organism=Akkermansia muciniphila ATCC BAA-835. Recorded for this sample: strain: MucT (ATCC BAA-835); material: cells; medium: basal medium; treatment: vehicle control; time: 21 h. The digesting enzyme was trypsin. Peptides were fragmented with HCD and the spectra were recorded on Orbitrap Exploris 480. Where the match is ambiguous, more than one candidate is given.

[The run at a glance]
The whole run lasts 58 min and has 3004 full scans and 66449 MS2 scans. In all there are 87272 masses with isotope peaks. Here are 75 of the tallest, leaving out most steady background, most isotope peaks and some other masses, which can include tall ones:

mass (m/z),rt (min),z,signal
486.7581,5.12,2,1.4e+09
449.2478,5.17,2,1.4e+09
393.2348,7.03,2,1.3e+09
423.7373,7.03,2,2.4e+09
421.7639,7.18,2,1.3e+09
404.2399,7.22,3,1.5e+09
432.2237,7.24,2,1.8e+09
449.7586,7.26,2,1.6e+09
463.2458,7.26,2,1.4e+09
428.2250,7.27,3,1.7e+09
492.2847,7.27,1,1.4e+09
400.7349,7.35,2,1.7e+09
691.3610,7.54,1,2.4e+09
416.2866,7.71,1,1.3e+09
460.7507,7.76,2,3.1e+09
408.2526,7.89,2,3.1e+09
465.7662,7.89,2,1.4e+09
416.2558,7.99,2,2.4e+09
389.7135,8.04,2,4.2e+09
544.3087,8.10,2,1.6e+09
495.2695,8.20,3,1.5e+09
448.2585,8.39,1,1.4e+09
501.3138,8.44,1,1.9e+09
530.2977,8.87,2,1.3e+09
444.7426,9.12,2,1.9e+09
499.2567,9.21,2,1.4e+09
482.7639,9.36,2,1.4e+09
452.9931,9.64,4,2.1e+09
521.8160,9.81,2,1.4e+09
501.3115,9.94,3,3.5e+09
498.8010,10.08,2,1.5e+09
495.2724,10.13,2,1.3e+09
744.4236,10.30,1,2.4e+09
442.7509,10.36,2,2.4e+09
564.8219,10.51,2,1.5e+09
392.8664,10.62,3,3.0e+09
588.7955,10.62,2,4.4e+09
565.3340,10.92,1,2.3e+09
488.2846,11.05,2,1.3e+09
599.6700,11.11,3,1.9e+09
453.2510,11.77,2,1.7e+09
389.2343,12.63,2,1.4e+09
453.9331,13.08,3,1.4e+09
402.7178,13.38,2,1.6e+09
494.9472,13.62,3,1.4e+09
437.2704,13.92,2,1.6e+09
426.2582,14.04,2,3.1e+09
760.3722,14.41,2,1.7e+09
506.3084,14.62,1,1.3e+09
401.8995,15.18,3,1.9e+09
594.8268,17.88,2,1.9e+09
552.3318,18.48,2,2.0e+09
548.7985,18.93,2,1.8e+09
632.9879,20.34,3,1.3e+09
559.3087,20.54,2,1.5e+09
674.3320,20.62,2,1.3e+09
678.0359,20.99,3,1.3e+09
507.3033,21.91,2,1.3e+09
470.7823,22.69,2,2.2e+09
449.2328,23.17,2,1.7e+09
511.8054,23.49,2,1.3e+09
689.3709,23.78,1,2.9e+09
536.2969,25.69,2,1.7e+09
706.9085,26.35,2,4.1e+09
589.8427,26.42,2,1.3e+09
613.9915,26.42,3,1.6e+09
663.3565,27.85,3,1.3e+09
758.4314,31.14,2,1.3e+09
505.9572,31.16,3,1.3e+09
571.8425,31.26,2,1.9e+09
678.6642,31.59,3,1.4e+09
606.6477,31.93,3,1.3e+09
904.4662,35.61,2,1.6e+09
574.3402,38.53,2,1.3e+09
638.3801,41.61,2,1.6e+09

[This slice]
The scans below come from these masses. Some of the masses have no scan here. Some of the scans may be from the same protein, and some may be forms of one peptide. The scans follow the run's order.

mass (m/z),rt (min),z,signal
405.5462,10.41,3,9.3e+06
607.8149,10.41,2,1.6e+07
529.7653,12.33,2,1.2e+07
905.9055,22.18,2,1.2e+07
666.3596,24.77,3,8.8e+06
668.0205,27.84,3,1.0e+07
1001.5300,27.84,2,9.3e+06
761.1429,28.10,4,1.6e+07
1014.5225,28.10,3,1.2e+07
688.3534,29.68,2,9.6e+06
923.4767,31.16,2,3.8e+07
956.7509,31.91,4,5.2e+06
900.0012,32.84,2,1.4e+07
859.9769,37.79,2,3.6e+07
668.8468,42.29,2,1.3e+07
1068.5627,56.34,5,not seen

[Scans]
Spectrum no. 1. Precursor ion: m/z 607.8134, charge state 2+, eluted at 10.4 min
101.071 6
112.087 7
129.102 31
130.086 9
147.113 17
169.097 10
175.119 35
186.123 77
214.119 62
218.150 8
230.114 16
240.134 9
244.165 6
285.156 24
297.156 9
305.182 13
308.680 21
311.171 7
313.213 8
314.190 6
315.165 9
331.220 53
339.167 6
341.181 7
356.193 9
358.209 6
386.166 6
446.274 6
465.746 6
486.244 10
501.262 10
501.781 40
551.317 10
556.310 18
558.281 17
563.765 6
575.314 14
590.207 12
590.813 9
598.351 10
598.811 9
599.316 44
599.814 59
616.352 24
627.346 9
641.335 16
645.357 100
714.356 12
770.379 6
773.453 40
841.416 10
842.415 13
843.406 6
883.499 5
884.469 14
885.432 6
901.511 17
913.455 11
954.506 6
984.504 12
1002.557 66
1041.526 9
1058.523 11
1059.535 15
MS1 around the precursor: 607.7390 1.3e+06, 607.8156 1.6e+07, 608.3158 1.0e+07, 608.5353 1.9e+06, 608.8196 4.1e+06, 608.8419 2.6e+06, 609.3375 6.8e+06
Peak annotations: 175.119 [y1 +R], 331.220 [y2 +R], 616.352 [y5 +LGD], 308.680 [y5^2+], 465.746 [y8^2+ +AQD], 501.262 [y9^2+ +A], 558.281 [y10^2+ +N], 214.119 [b2 +VN], 285.156 [b3 +A], 356.193 [b4 +A], 314.190 [y2-NH3], 486.244 [y4-NH3], 714.356 [y6-NH3], 842.415 [y7-NH3], 913.455 [y8-NH3], 339.167 [b4-NH3], 186.123 [a2], 598.811 [parent-H2O^2+], 386.166 [int. AAQD], 101.071 [imm(Q)], 112.087 [imm(R-NH3)]
Putative IDs:
  VNAAQDLGDRR: 99%

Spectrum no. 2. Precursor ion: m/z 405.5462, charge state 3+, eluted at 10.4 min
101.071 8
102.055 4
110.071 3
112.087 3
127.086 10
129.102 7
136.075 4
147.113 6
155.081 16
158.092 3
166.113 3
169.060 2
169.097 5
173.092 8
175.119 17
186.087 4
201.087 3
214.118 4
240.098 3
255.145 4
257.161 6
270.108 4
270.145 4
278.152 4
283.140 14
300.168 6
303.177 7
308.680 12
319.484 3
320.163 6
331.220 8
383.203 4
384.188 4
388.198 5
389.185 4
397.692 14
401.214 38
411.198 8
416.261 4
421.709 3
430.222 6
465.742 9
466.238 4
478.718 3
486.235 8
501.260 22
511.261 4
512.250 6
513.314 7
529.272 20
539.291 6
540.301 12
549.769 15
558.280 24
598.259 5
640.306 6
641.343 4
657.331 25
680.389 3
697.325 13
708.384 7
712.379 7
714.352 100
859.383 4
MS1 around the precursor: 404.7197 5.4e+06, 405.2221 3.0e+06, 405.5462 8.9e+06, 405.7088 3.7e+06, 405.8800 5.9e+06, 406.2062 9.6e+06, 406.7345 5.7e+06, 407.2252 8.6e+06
Same neutral mass as scan 1, at another charge and at about the same time. Shared peaks include that scan's b2, y1, y2, y5^2+, y8^2+, y9^2+ and y10^2+.
Peak annotations: 175.119 [y1 +R], 331.220 [y2 +R], 166.113 [y2^2+], 308.680 [y5^2+ +LGD], 430.222 [y7^2+ +QD], 465.742 [y8^2+ +A], 501.260 [y9^2+ +A], 558.280 [y10^2+ +N], 214.118 [b2 +VN], 158.092 [y1-NH3], 300.168 [y5-NH3^2+], 714.352 [y6-NH3], 421.709 [y7-NH3^2+], 549.769 [y10-NH3^2+], 466.238 [b5-H2O], 512.250 [b10-NH3^2+], 257.161 [a3], 186.087 [int. NA], 101.071 [imm(Q)], 112.087 [imm(R-NH3)]
Putative IDs:
  VNAAQDLGDRR: 99%

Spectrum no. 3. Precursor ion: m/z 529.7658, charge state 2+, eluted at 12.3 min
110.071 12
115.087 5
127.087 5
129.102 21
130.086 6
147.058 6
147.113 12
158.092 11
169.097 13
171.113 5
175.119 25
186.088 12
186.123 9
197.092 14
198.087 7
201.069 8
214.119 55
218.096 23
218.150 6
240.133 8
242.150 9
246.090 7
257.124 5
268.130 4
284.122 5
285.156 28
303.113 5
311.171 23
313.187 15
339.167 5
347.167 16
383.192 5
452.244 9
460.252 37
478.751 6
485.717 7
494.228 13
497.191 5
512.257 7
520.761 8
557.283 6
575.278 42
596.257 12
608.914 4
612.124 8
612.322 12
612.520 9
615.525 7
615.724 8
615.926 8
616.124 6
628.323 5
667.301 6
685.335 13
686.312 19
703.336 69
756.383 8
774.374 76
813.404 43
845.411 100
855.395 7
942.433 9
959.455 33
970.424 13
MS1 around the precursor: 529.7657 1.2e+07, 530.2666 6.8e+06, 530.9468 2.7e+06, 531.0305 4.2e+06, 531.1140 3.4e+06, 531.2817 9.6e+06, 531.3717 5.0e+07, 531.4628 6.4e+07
Relative to scan 1, the neutral mass is about 156.10 Da lighter. Recurring here: scan 1's b2, b3 and y1. Moved by the same mass: that scan's y5 to 460.252 (y4 here).
Peak annotations: 175.119 [y1 +R], 347.167 [y3 +GD], 460.252 [y4 +L], 575.278 [y5 +D], 703.336 [y6 +Q], 774.374 [y7 +A], 845.411 [y8 +A], 959.455 [y9 +N], 214.119 [b2 +VN], 285.156 [b3 +A], 158.092 [y1-NH3], 686.312 [y6-NH3], 942.433 [y9-NH3], 197.092 [b2-NH3], 268.130 [b3-NH3], 339.167 [b4-NH3], 186.123 [a2], 520.761 [parent-H2O^2+], 171.113 [int. LG], 186.088 [int. NA], 257.124 [int. NAA]
Putative IDs:
  VNAAQDLGDR: 99%

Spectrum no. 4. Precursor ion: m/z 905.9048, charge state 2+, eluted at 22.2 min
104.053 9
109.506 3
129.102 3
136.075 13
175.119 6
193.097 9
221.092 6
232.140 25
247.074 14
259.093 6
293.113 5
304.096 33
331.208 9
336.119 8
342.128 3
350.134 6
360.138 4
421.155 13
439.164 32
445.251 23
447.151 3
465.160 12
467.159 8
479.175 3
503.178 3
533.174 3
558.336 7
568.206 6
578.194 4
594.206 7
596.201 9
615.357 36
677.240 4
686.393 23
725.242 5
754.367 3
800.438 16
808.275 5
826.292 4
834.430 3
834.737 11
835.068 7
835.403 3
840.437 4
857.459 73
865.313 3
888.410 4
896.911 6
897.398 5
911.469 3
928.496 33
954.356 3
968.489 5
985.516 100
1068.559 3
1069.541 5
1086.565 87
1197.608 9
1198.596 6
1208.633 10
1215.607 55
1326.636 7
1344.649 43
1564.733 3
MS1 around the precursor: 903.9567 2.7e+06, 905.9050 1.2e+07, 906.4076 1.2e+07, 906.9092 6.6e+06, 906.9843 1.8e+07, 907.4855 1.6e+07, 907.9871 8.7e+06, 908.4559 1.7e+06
Peak annotations: 175.119 [y1 +R], 232.140 [y2 +G], 331.208 [y3 +V], 445.251 [y4 +N], 558.336 [y5 +L], 615.357 [y6 +G], 686.393 [y7 +A], 800.438 [y8 +N], 857.459 [y9 +G], 928.496 [y10 +A], 985.516 [y11 +G], 1086.565 [y12 +T], 1215.607 [y13 +E], 1344.649 [y14 +E], 754.367 [y15^2+ +Y], 1564.733 [y16 +G], 247.074 [b2 +MD], 304.096 [b3 +G], 467.159 [b4 +Y], 596.201 [b5 +E], 725.242 [b6 +E], 826.292 [b7 +T], 954.356 [b9 +GA], 840.437 [y9-NH3], 911.469 [y10-NH3], 968.489 [y11-NH3], 1068.559 [y12-H2O], 1069.541 [y12-NH3], 1326.636 [y14-H2O], 578.194 [b5-H2O], 808.275 [b7-H2O], 439.164 [a4], 568.206 [a5], 897.398 [parent-NH3^2+], 193.097 [int. GY-CO], 221.092 [int. GY], 259.093 [int. EE], 293.113 [int. YE], 336.119 [int. DGY], 342.128 [int. EET-H2O], 350.134 [int. GYE], 360.138 [int. EET], 465.160 [int. DGYE], 479.175 [int. GYEE], 104.053 [imm(M)], 136.075 [imm(Y)]
Putative IDs:
  MDGYEETGAGNAGLNVGR: 99%

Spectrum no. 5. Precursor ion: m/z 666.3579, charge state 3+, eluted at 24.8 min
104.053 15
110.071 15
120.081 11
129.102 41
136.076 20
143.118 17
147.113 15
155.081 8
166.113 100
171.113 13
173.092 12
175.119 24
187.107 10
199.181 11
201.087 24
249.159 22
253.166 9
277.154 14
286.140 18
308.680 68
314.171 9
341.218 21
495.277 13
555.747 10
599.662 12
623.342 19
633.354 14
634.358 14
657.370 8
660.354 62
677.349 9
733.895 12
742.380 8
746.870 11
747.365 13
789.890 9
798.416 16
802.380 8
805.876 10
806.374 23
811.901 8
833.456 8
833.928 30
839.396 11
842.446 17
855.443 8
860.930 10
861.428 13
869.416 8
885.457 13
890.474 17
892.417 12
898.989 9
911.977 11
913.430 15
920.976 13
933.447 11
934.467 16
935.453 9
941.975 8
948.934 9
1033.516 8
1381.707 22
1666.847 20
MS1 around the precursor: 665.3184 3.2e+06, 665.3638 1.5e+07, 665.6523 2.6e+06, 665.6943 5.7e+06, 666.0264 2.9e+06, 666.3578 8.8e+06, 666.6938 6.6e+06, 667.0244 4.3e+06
Against scan 2, this peptide measures about 782.44 Da heavier. Shared peaks include that scan's y1, y2^2+ and y5^2+.
Peak annotations: 175.119 [y1 +R], 166.113 [y2^2+ +R], 308.680 [y5^2+ +LGD], 842.446 [y15^2+], 898.989 [y16^2+ +L], 599.662 [y16^3+], 623.342 [y17^3+ +A], 201.087 [b2 +EA], 314.171 [b3 +L], 1381.707 [b13], 1666.847 [b16 +LGD], 833.928 [b16^2+], 911.977 [b17^2+ +R], 677.349 [y12-NH3^2+], 733.895 [y13-NH3^2+], 798.416 [y14-NH3^2+], 890.474 [y16-NH3^2+], 173.092 [a2], 660.354 [parent-H2O^3+], 143.118 [int. LG-CO], 171.113 [int. LG], 286.140 [int. DLG]
Putative IDs:
  EALAEIRVNAAQDLGDRR: 90%

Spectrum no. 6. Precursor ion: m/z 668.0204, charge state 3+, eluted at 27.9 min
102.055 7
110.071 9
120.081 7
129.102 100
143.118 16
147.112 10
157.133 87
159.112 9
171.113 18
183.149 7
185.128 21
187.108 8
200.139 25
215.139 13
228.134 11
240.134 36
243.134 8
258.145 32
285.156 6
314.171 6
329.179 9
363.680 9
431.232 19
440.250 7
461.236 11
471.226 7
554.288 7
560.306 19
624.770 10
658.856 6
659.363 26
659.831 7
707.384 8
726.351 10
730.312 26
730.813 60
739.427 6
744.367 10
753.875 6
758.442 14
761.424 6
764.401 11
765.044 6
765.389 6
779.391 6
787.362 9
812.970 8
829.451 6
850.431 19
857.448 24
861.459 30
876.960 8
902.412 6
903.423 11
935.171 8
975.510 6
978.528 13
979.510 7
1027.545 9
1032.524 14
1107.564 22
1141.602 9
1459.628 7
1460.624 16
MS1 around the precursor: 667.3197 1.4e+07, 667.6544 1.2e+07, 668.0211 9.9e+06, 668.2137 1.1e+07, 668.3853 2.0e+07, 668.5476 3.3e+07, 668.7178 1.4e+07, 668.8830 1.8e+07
Peak annotations: 560.306 [y5], 707.384 [y6 +F], 764.401 [y7 +G], 861.459 [y8 +P], 431.232 [y8^2+], 975.510 [y9 +N], 1032.524 [y10 +G], 744.367 [b7], 857.448 [b8 +L], 1027.545 [b10 +LG], 1141.602 [b11 +N], 726.351 [b7-H2O], 363.680 [b7-H2O^2+], 829.451 [a8], 102.055 [imm(E)], 120.081 [imm(F)]
Putative IDs:
  RGETNVSLLGNPGFAQSVR: 90%
Apparently also in the isolation window: NIEKALENFEK, 2+, precursor 667.85. Ions: 147.112 [y1], 228.134 [b2], 779.391 [y6], 850.431 [y7], 978.528 [y8], 1107.564 [y9]

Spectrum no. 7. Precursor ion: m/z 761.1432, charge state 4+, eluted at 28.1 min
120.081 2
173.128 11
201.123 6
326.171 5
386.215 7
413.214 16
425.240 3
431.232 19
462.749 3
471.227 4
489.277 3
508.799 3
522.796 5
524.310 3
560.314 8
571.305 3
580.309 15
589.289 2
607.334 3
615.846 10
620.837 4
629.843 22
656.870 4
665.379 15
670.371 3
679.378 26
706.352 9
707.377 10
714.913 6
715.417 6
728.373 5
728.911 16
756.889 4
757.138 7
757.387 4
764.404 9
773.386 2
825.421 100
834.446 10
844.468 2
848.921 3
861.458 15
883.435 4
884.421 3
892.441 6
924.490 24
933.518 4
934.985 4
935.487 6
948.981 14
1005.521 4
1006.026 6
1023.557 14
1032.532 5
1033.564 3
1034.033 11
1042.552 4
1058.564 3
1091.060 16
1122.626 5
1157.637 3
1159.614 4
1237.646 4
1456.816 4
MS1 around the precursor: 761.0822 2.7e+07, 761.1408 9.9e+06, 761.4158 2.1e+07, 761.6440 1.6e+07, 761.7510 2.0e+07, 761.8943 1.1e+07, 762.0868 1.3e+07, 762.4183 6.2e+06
Compared with scan 6, this peptide measures about 1039.50 Da heavier. The peaks in common include that scan's y5, y6, y7, y8, y8^2+ and y10.
Peak annotations: 489.277 [y4], 560.314 [y5 +A], 707.377 [y6 +F], 764.404 [y7 +G], 861.458 [y8 +P], 431.232 [y8^2+], 1032.532 [y10 +GN], 629.843 [y12^2+ +LL], 848.921 [b16^2+], 892.441 [b17^2+ +S], 948.981 [b18^2+ +L], 1005.521 [b19^2+ +L], 1034.033 [b20^2+ +G], 1091.060 [b21^2+ +N], 620.837 [y12-H2O^2+], 883.435 [b17-H2O^2+], 756.889 [parent-NH3^4+], 120.081 [imm(F)], 757.138 [parent-NH3^4+ M+1], 757.387 [parent-NH3^4+ M+2], 1006.026 [b19^2+ M+1]
Putative IDs:
  VNAAQDLGDRRGETNVSLLGNPGFAQSVR: 90%
Apparently also in the isolation window: TVYRADKPLDVVVPNLDNPR, 3+, precursor 761.09. Ions: 201.123 [b2], 386.215 [y3], 706.352 [b6], 728.373 [y6], 825.421 [y7], 834.446 [b7], 924.490 [y8], 1023.557 [y9], 1122.626 [y10], 1159.614 [b10], 1237.646 [y11], 1456.816 [b13]

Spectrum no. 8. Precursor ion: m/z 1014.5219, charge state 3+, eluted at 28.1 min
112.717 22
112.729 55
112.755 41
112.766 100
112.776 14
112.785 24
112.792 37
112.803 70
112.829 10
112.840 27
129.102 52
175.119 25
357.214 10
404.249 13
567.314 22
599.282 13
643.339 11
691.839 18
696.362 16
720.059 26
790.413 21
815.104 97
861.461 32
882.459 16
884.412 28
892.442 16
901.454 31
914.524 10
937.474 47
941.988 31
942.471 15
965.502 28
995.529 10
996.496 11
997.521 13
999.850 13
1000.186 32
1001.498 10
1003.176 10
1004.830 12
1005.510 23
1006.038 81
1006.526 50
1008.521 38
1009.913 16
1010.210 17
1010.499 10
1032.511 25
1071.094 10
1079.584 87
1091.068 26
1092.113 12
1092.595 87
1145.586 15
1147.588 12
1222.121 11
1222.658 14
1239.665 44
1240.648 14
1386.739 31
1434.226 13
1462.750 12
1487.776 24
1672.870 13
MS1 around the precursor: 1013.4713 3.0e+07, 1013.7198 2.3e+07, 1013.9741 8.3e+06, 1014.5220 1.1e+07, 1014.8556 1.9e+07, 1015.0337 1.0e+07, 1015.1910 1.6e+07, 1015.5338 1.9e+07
Same neutral mass as scan 7, at another charge and at about the same time. The peaks in common include scan 7's b17^2+, b19^2+, b21^2+, y8 and y10.
Peak annotations: 175.119 [y1 +R], 861.461 [y8], 1032.511 [y10 +GN], 1145.586 [y11 +L], 1079.584 [y20^2+], 1222.121 [y23^2+ +LGD], 599.282 [b6], 884.412 [b9 +LGD], 691.839 [b13^2+], 892.442 [b17^2+], 1005.510 [b19^2+ +LL], 1091.068 [b21^2+ +GN], 1434.226 [b28^2+], 1462.750 [y28-H2O^2+], 1008.521 [parent-H2O^3+]
Putative IDs:
  VNAAQDLGDRRGETNVSLLGNPGFAQSVR: 90%
Apparently also in the isolation window: VKEGQTFFPLSVEYKEK, 2+, precursor 1015.04. Ions: 357.214 [b3], 404.249 [y3], 567.314 [y4], 643.339 [b6], 696.362 [y5], 790.413 [b7], 882.459 [y7], 937.474 [b8], 1092.595 [y9], 1239.665 [y10], 1386.739 [y11], 1487.776 [y12], 1672.870 [y14]

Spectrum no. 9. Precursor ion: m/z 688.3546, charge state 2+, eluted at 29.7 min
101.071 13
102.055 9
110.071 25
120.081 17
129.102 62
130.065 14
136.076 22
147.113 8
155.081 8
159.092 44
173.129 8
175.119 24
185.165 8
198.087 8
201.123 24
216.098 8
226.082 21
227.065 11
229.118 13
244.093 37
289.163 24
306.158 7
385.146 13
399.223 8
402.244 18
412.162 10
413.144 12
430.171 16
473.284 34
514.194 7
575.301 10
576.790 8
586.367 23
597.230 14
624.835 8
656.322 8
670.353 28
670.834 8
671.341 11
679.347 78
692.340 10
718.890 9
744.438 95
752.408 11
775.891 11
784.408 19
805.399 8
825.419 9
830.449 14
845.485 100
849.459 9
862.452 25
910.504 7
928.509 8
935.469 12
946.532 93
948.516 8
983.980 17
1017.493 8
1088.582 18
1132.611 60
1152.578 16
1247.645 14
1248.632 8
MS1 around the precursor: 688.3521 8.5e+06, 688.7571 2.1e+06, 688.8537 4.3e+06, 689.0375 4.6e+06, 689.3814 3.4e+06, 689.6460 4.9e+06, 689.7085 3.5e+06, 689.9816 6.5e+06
Peak annotations: 175.119 [y1 +R], 289.163 [y3 +GG], 402.244 [y4 +L], 473.284 [y5 +A], 586.367 [y6 +L], 744.438 [y8 +GT], 845.485 [y9 +T], 946.532 [y10 +T], 1132.611 [y11 +W], 1247.645 [y12 +D], 244.093 [b2 +QD], 430.171 [b3 +W], 226.082 [b2-H2O], 227.065 [b2-NH3], 412.162 [b3-H2O], 413.144 [b3-NH3], 514.194 [b4-NH3], 101.071 [a1], 216.098 [a2], 679.347 [parent-H2O^2+], 159.092 [imm(W)]
Putative IDs:
  QDWTTGTLALGGR: 99%

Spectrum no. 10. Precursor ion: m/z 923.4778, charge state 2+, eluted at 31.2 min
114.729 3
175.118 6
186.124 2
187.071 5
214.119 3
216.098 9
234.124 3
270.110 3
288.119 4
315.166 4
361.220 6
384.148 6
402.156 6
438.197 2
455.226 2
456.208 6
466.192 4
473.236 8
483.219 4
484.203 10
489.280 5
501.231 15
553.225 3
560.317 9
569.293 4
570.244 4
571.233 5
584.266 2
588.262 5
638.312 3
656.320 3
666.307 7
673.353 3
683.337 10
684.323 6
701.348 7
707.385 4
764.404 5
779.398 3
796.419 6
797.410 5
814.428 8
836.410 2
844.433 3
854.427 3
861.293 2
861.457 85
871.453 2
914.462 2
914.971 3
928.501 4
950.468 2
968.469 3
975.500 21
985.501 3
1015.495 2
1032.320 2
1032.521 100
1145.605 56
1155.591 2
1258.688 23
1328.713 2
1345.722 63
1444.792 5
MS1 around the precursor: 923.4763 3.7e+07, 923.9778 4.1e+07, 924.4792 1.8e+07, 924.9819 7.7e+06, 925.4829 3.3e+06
Compared with scan 6, the neutral mass is about 156.10 Da lighter. Shared peaks include that scan's y5, y6, y7, y8, y9 and y10. Shifted by that mass: scan 6's b7 to 588.262 (b6 here), b8 to 701.348 (b7 here), b10 to 871.453 (b9 here), b11 to 985.501 (b10 here).
Peak annotations: 175.118 [y1 +R], 361.220 [y3 +SV], 489.280 [y4 +Q], 560.317 [y5 +A], 707.385 [y6 +F], 764.404 [y7 +G], 861.457 [y8 +P], 975.500 [y9 +N], 1032.521 [y10 +G], 1145.605 [y11 +L], 1258.688 [y12 +L], 1345.722 [y13 +S], 1444.792 [y14 +V], 187.071 [b2 +GE], 288.119 [b3 +T], 501.231 [b5 +NV], 588.262 [b6 +S], 701.348 [b7 +L], 814.428 [b8 +L], 871.453 [b9 +G], 985.501 [b10 +N], 844.433 [y8-NH3], 1015.495 [y10-NH3], 270.110 [b3-H2O], 384.148 [b4-H2O], 483.219 [b5-H2O], 484.203 [b5-NH3], 571.233 [b6-NH3], 683.337 [b7-H2O], 684.323 [b7-NH3], 796.419 [b8-H2O], 797.410 [b8-NH3], 854.427 [b9-NH3], 968.469 [b10-NH3], 473.236 [a5], 673.353 [a7], 914.971 [parent-NH3^2+], 186.124 [int. NV-CO], 214.119 [int. NV], 216.098 [int. TN], 315.166 [int. TNV]
Putative IDs:
  GETNVSLLGNPGFAQSVR: 99%

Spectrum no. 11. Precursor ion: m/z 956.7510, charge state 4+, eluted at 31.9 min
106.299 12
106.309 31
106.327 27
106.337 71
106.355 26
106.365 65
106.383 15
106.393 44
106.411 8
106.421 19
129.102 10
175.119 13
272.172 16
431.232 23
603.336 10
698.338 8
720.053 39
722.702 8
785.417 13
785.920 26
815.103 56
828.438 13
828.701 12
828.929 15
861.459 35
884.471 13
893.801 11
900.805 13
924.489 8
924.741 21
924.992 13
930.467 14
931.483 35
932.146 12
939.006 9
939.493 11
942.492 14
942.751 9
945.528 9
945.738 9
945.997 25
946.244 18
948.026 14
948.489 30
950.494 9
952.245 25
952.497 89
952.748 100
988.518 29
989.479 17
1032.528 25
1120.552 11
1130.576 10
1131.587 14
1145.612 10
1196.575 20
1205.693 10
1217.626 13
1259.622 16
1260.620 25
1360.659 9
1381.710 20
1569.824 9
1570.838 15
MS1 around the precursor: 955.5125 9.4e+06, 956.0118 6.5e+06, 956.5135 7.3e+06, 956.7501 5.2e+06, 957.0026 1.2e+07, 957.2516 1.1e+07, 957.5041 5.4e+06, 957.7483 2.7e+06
Against scan 8, this peptide measures about 782.43 Da heavier. The peaks in common include scan 8's y1, y8, y10 and y11. Shifted by that mass: that scan's b6 to 1381.710 (b13 here).
Peak annotations: 175.119 [y1 +R], 861.459 [y8], 431.232 [y8^2+], 1032.528 [y10 +GN], 1145.612 [y11 +L], 720.053 [y20^3+], 815.103 [y23^3+ +LGD], 924.489 [y35^4+], 1381.710 [b13], 893.801 [b25^3+], 931.483 [b26^3+ +L], 950.494 [b27^3+ +G], 988.518 [b28^3+ +N], 952.245 [parent-H2O^4+], 952.497 [parent-NH3^4+], 924.741 [y35^4+ M+1], 924.992 [y35^4+ M+2], 952.748 [parent-NH3^4+ M+1]
Putative IDs:
  EALAEIRVNAAQDLGDRRGETNVSLLGNPGFAQSVR: 60%

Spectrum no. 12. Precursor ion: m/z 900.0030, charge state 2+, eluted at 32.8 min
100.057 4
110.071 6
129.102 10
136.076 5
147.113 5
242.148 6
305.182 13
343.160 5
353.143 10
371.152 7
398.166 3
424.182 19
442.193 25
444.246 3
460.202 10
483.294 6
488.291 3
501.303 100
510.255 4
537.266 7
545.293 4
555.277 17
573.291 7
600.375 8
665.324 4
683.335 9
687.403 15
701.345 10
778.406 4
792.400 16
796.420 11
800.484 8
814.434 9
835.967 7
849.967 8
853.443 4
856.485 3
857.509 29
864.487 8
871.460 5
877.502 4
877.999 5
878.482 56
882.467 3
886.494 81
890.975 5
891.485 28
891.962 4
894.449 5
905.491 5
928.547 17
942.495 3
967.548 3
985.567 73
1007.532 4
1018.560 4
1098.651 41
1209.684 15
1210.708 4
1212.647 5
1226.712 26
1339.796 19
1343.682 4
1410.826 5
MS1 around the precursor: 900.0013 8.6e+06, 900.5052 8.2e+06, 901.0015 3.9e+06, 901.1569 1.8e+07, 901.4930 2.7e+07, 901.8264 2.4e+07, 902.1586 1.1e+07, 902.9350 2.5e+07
Peak annotations: 147.113 [y1 +K], 305.182 [y3 +GT], 501.303 [y5 +PV], 600.375 [y6 +V], 687.403 [y7 +S], 800.484 [y8 +L], 857.509 [y9 +G], 928.547 [y10 +A], 985.567 [y11 +G], 1098.651 [y12 +L], 1226.712 [y13 +Q], 1339.796 [y14 +L], 1410.826 [y15 +A], 460.202 [b5], 573.291 [b6 +L], 701.345 [b7 +Q], 814.434 [b8 +L], 871.460 [b9 +G], 942.495 [b10 +A], 129.102 [y1-H2O], 483.294 [y5-H2O], 967.548 [y11-H2O], 1209.684 [y13-NH3], 442.193 [b5-H2O], 555.277 [b6-H2O], 683.335 [b7-H2O], 796.420 [b8-H2O], 853.443 [b9-H2O], 545.293 [a6], 891.485 [parent-NH3^2+], 242.148 [int. LQ]
Putative IDs:
  EGTTALQLGAGLSVPVGTK: 99%

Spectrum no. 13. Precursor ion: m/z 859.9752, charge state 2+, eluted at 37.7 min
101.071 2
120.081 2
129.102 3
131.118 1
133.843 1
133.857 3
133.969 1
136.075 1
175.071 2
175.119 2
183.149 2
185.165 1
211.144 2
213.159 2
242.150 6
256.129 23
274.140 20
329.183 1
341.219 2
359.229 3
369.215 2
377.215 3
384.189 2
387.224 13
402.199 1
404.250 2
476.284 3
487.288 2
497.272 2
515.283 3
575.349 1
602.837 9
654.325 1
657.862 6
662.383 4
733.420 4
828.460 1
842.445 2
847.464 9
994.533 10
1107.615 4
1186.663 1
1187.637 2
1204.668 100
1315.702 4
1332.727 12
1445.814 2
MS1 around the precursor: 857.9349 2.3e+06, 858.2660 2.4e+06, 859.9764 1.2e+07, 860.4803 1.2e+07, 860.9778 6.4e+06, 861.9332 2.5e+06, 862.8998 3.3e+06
Peak annotations: 175.119 [y1 +R], 377.215 [y3 +TT], 476.284 [y4 +V], 575.349 [y5 +V], 662.383 [y6 +S], 733.420 [y7 +A], 847.464 [y8 +N], 994.533 [y9 +F], 1107.615 [y10 +L], 1204.668 [y11 +P], 602.837 [y11^2+], 1332.727 [y12 +Q], 1445.814 [y13 +L], 175.071 [b2 +SS], 274.140 [b3 +V], 387.224 [b4 +L], 515.283 [b5 +Q], 1186.663 [y11-H2O], 1187.637 [y11-NH3], 1315.702 [y12-NH3], 657.862 [y12-H2O^2+], 256.129 [b3-H2O], 369.215 [b4-H2O], 497.272 [b5-H2O], 359.229 [a4], 487.288 [a5], 183.149 [int. PL-CO], 185.165 [int. VL-CO], 211.144 [int. PL], 213.159 [int. VL], 242.150 [int. LQ], 341.219 [int. VLQ], 101.071 [imm(Q)], 120.081 [imm(F)]
Putative IDs:
  SSVLQPLFNASVVTTR: 99%

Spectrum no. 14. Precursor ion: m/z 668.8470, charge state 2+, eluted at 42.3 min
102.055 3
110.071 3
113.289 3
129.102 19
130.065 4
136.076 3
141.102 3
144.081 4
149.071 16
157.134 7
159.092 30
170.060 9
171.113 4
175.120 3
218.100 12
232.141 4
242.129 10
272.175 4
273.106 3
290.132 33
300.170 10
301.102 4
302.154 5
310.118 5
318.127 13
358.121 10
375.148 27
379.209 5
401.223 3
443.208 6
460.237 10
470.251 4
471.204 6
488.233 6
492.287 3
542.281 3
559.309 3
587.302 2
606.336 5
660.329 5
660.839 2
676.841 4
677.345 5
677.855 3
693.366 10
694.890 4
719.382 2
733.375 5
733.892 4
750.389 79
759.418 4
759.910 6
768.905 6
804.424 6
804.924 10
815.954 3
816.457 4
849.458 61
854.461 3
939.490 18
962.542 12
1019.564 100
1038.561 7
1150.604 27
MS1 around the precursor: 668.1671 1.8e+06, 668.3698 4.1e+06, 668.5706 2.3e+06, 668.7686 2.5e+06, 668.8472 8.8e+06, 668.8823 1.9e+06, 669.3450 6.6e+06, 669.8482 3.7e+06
Peak annotations: 175.120 [y1 +R], 232.141 [y2 +G], 379.209 [y3 +F], 606.336 [y5 +NI], 693.366 [y6 +S], 750.389 [y7 +G], 849.458 [y8 +V], 962.542 [y9 +L], 1019.564 [y10 +G], 1150.604 [y11 +M], 318.127 [b2 +WM], 375.148 [b3 +G], 488.233 [b4 +L], 587.302 [b5 +V], 290.132 [a2], 460.237 [a4], 559.309 [a5], 660.329 [parent-NH3^2+], 171.113 [int. GL], 302.154 [int. MGL], 401.223 [int. MGLV], 159.092 [imm(W)]
Putative IDs:
  WMGLVGSNIFGR: 99%

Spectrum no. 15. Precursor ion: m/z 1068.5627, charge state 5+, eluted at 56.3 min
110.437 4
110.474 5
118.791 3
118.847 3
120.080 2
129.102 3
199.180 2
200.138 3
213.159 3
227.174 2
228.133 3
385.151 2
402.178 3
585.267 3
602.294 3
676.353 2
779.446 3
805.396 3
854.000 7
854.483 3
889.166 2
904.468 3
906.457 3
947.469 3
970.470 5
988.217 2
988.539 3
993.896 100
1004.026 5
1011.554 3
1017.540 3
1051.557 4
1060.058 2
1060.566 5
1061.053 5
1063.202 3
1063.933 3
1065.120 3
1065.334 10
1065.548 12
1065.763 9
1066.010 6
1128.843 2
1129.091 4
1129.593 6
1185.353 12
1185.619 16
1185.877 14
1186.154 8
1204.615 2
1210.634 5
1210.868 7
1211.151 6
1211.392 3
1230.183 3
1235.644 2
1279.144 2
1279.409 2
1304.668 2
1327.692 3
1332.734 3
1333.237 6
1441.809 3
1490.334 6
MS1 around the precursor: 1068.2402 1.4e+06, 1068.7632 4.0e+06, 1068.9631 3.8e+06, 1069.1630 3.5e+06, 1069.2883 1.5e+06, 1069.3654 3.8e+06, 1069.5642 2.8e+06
Peak annotations: no assignments
Putative IDs: none found

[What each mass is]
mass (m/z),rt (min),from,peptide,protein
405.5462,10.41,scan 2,VNAAQDLGDRR,Outer membrane autotransporter barrel domain protein (B2URM3)
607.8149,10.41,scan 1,VNAAQDLGDRR,Outer membrane autotransporter barrel domain protein (B2URM3)
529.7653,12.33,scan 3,VNAAQDLGDR,Outer membrane autotransporter barrel domain protein (B2URM3)
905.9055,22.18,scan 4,MDGYEETGAGNAGLNVGR,Outer membrane autotransporter barrel domain protein (B2URM3)
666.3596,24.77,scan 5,EALAEIRVNAAQDLGDRR,Outer membrane autotransporter barrel domain protein (B2URM3)
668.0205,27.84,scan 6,RGETNVSLLGNPGFAQSVR,Outer membrane autotransporter barrel domain protein (B2URM3)
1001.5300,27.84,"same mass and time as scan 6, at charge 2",RGETNVSLLGNPGFAQSVR,Outer membrane autotransporter barrel domain protein (B2URM3)
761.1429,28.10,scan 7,VNAAQDLGDRRGETNVSLLGNPGFAQSVR,Outer membrane autotransporter barrel domain protein (B2URM3)
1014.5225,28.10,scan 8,VNAAQDLGDRRGETNVSLLGNPGFAQSVR,Outer membrane autotransporter barrel domain protein (B2URM3)
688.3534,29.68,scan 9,QDWTTGTLALGGR,Outer membrane autotransporter barrel domain protein (B2URM3)
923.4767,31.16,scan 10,GETNVSLLGNPGFAQSVR,Outer membrane autotransporter barrel domain protein (B2URM3)
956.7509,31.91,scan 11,EALAEIRVNAAQDLGDRRGETNVSLLGNPGFAQSVR (uncertain),"Outer membrane autotransporter barrel domain protein (B2URM3), if the peptide is right"
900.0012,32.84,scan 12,EGTTALQLGAGLSVPVGTK,Outer membrane autotransporter barrel domain protein (B2URM3)
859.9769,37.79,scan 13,SSVLQPLFNASVVTTR,Outer membrane autotransporter barrel domain protein (B2URM3)
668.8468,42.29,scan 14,WMGLVGSNIFGR,Outer membrane autotransporter barrel domain protein (B2URM3)
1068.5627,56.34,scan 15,no label,-

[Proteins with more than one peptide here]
- Scans 1, 2, 3, 4, 5, 6, 7, 8, 9, 10, 12, 13 and 14: 11 peptides of Outer membrane autotransporter barrel domain protein (Amuc_1283, B2URM3). These scans cover residues 2871-2965 and 2969-2987 of its 3015 residues. Scan 11 may belong here too.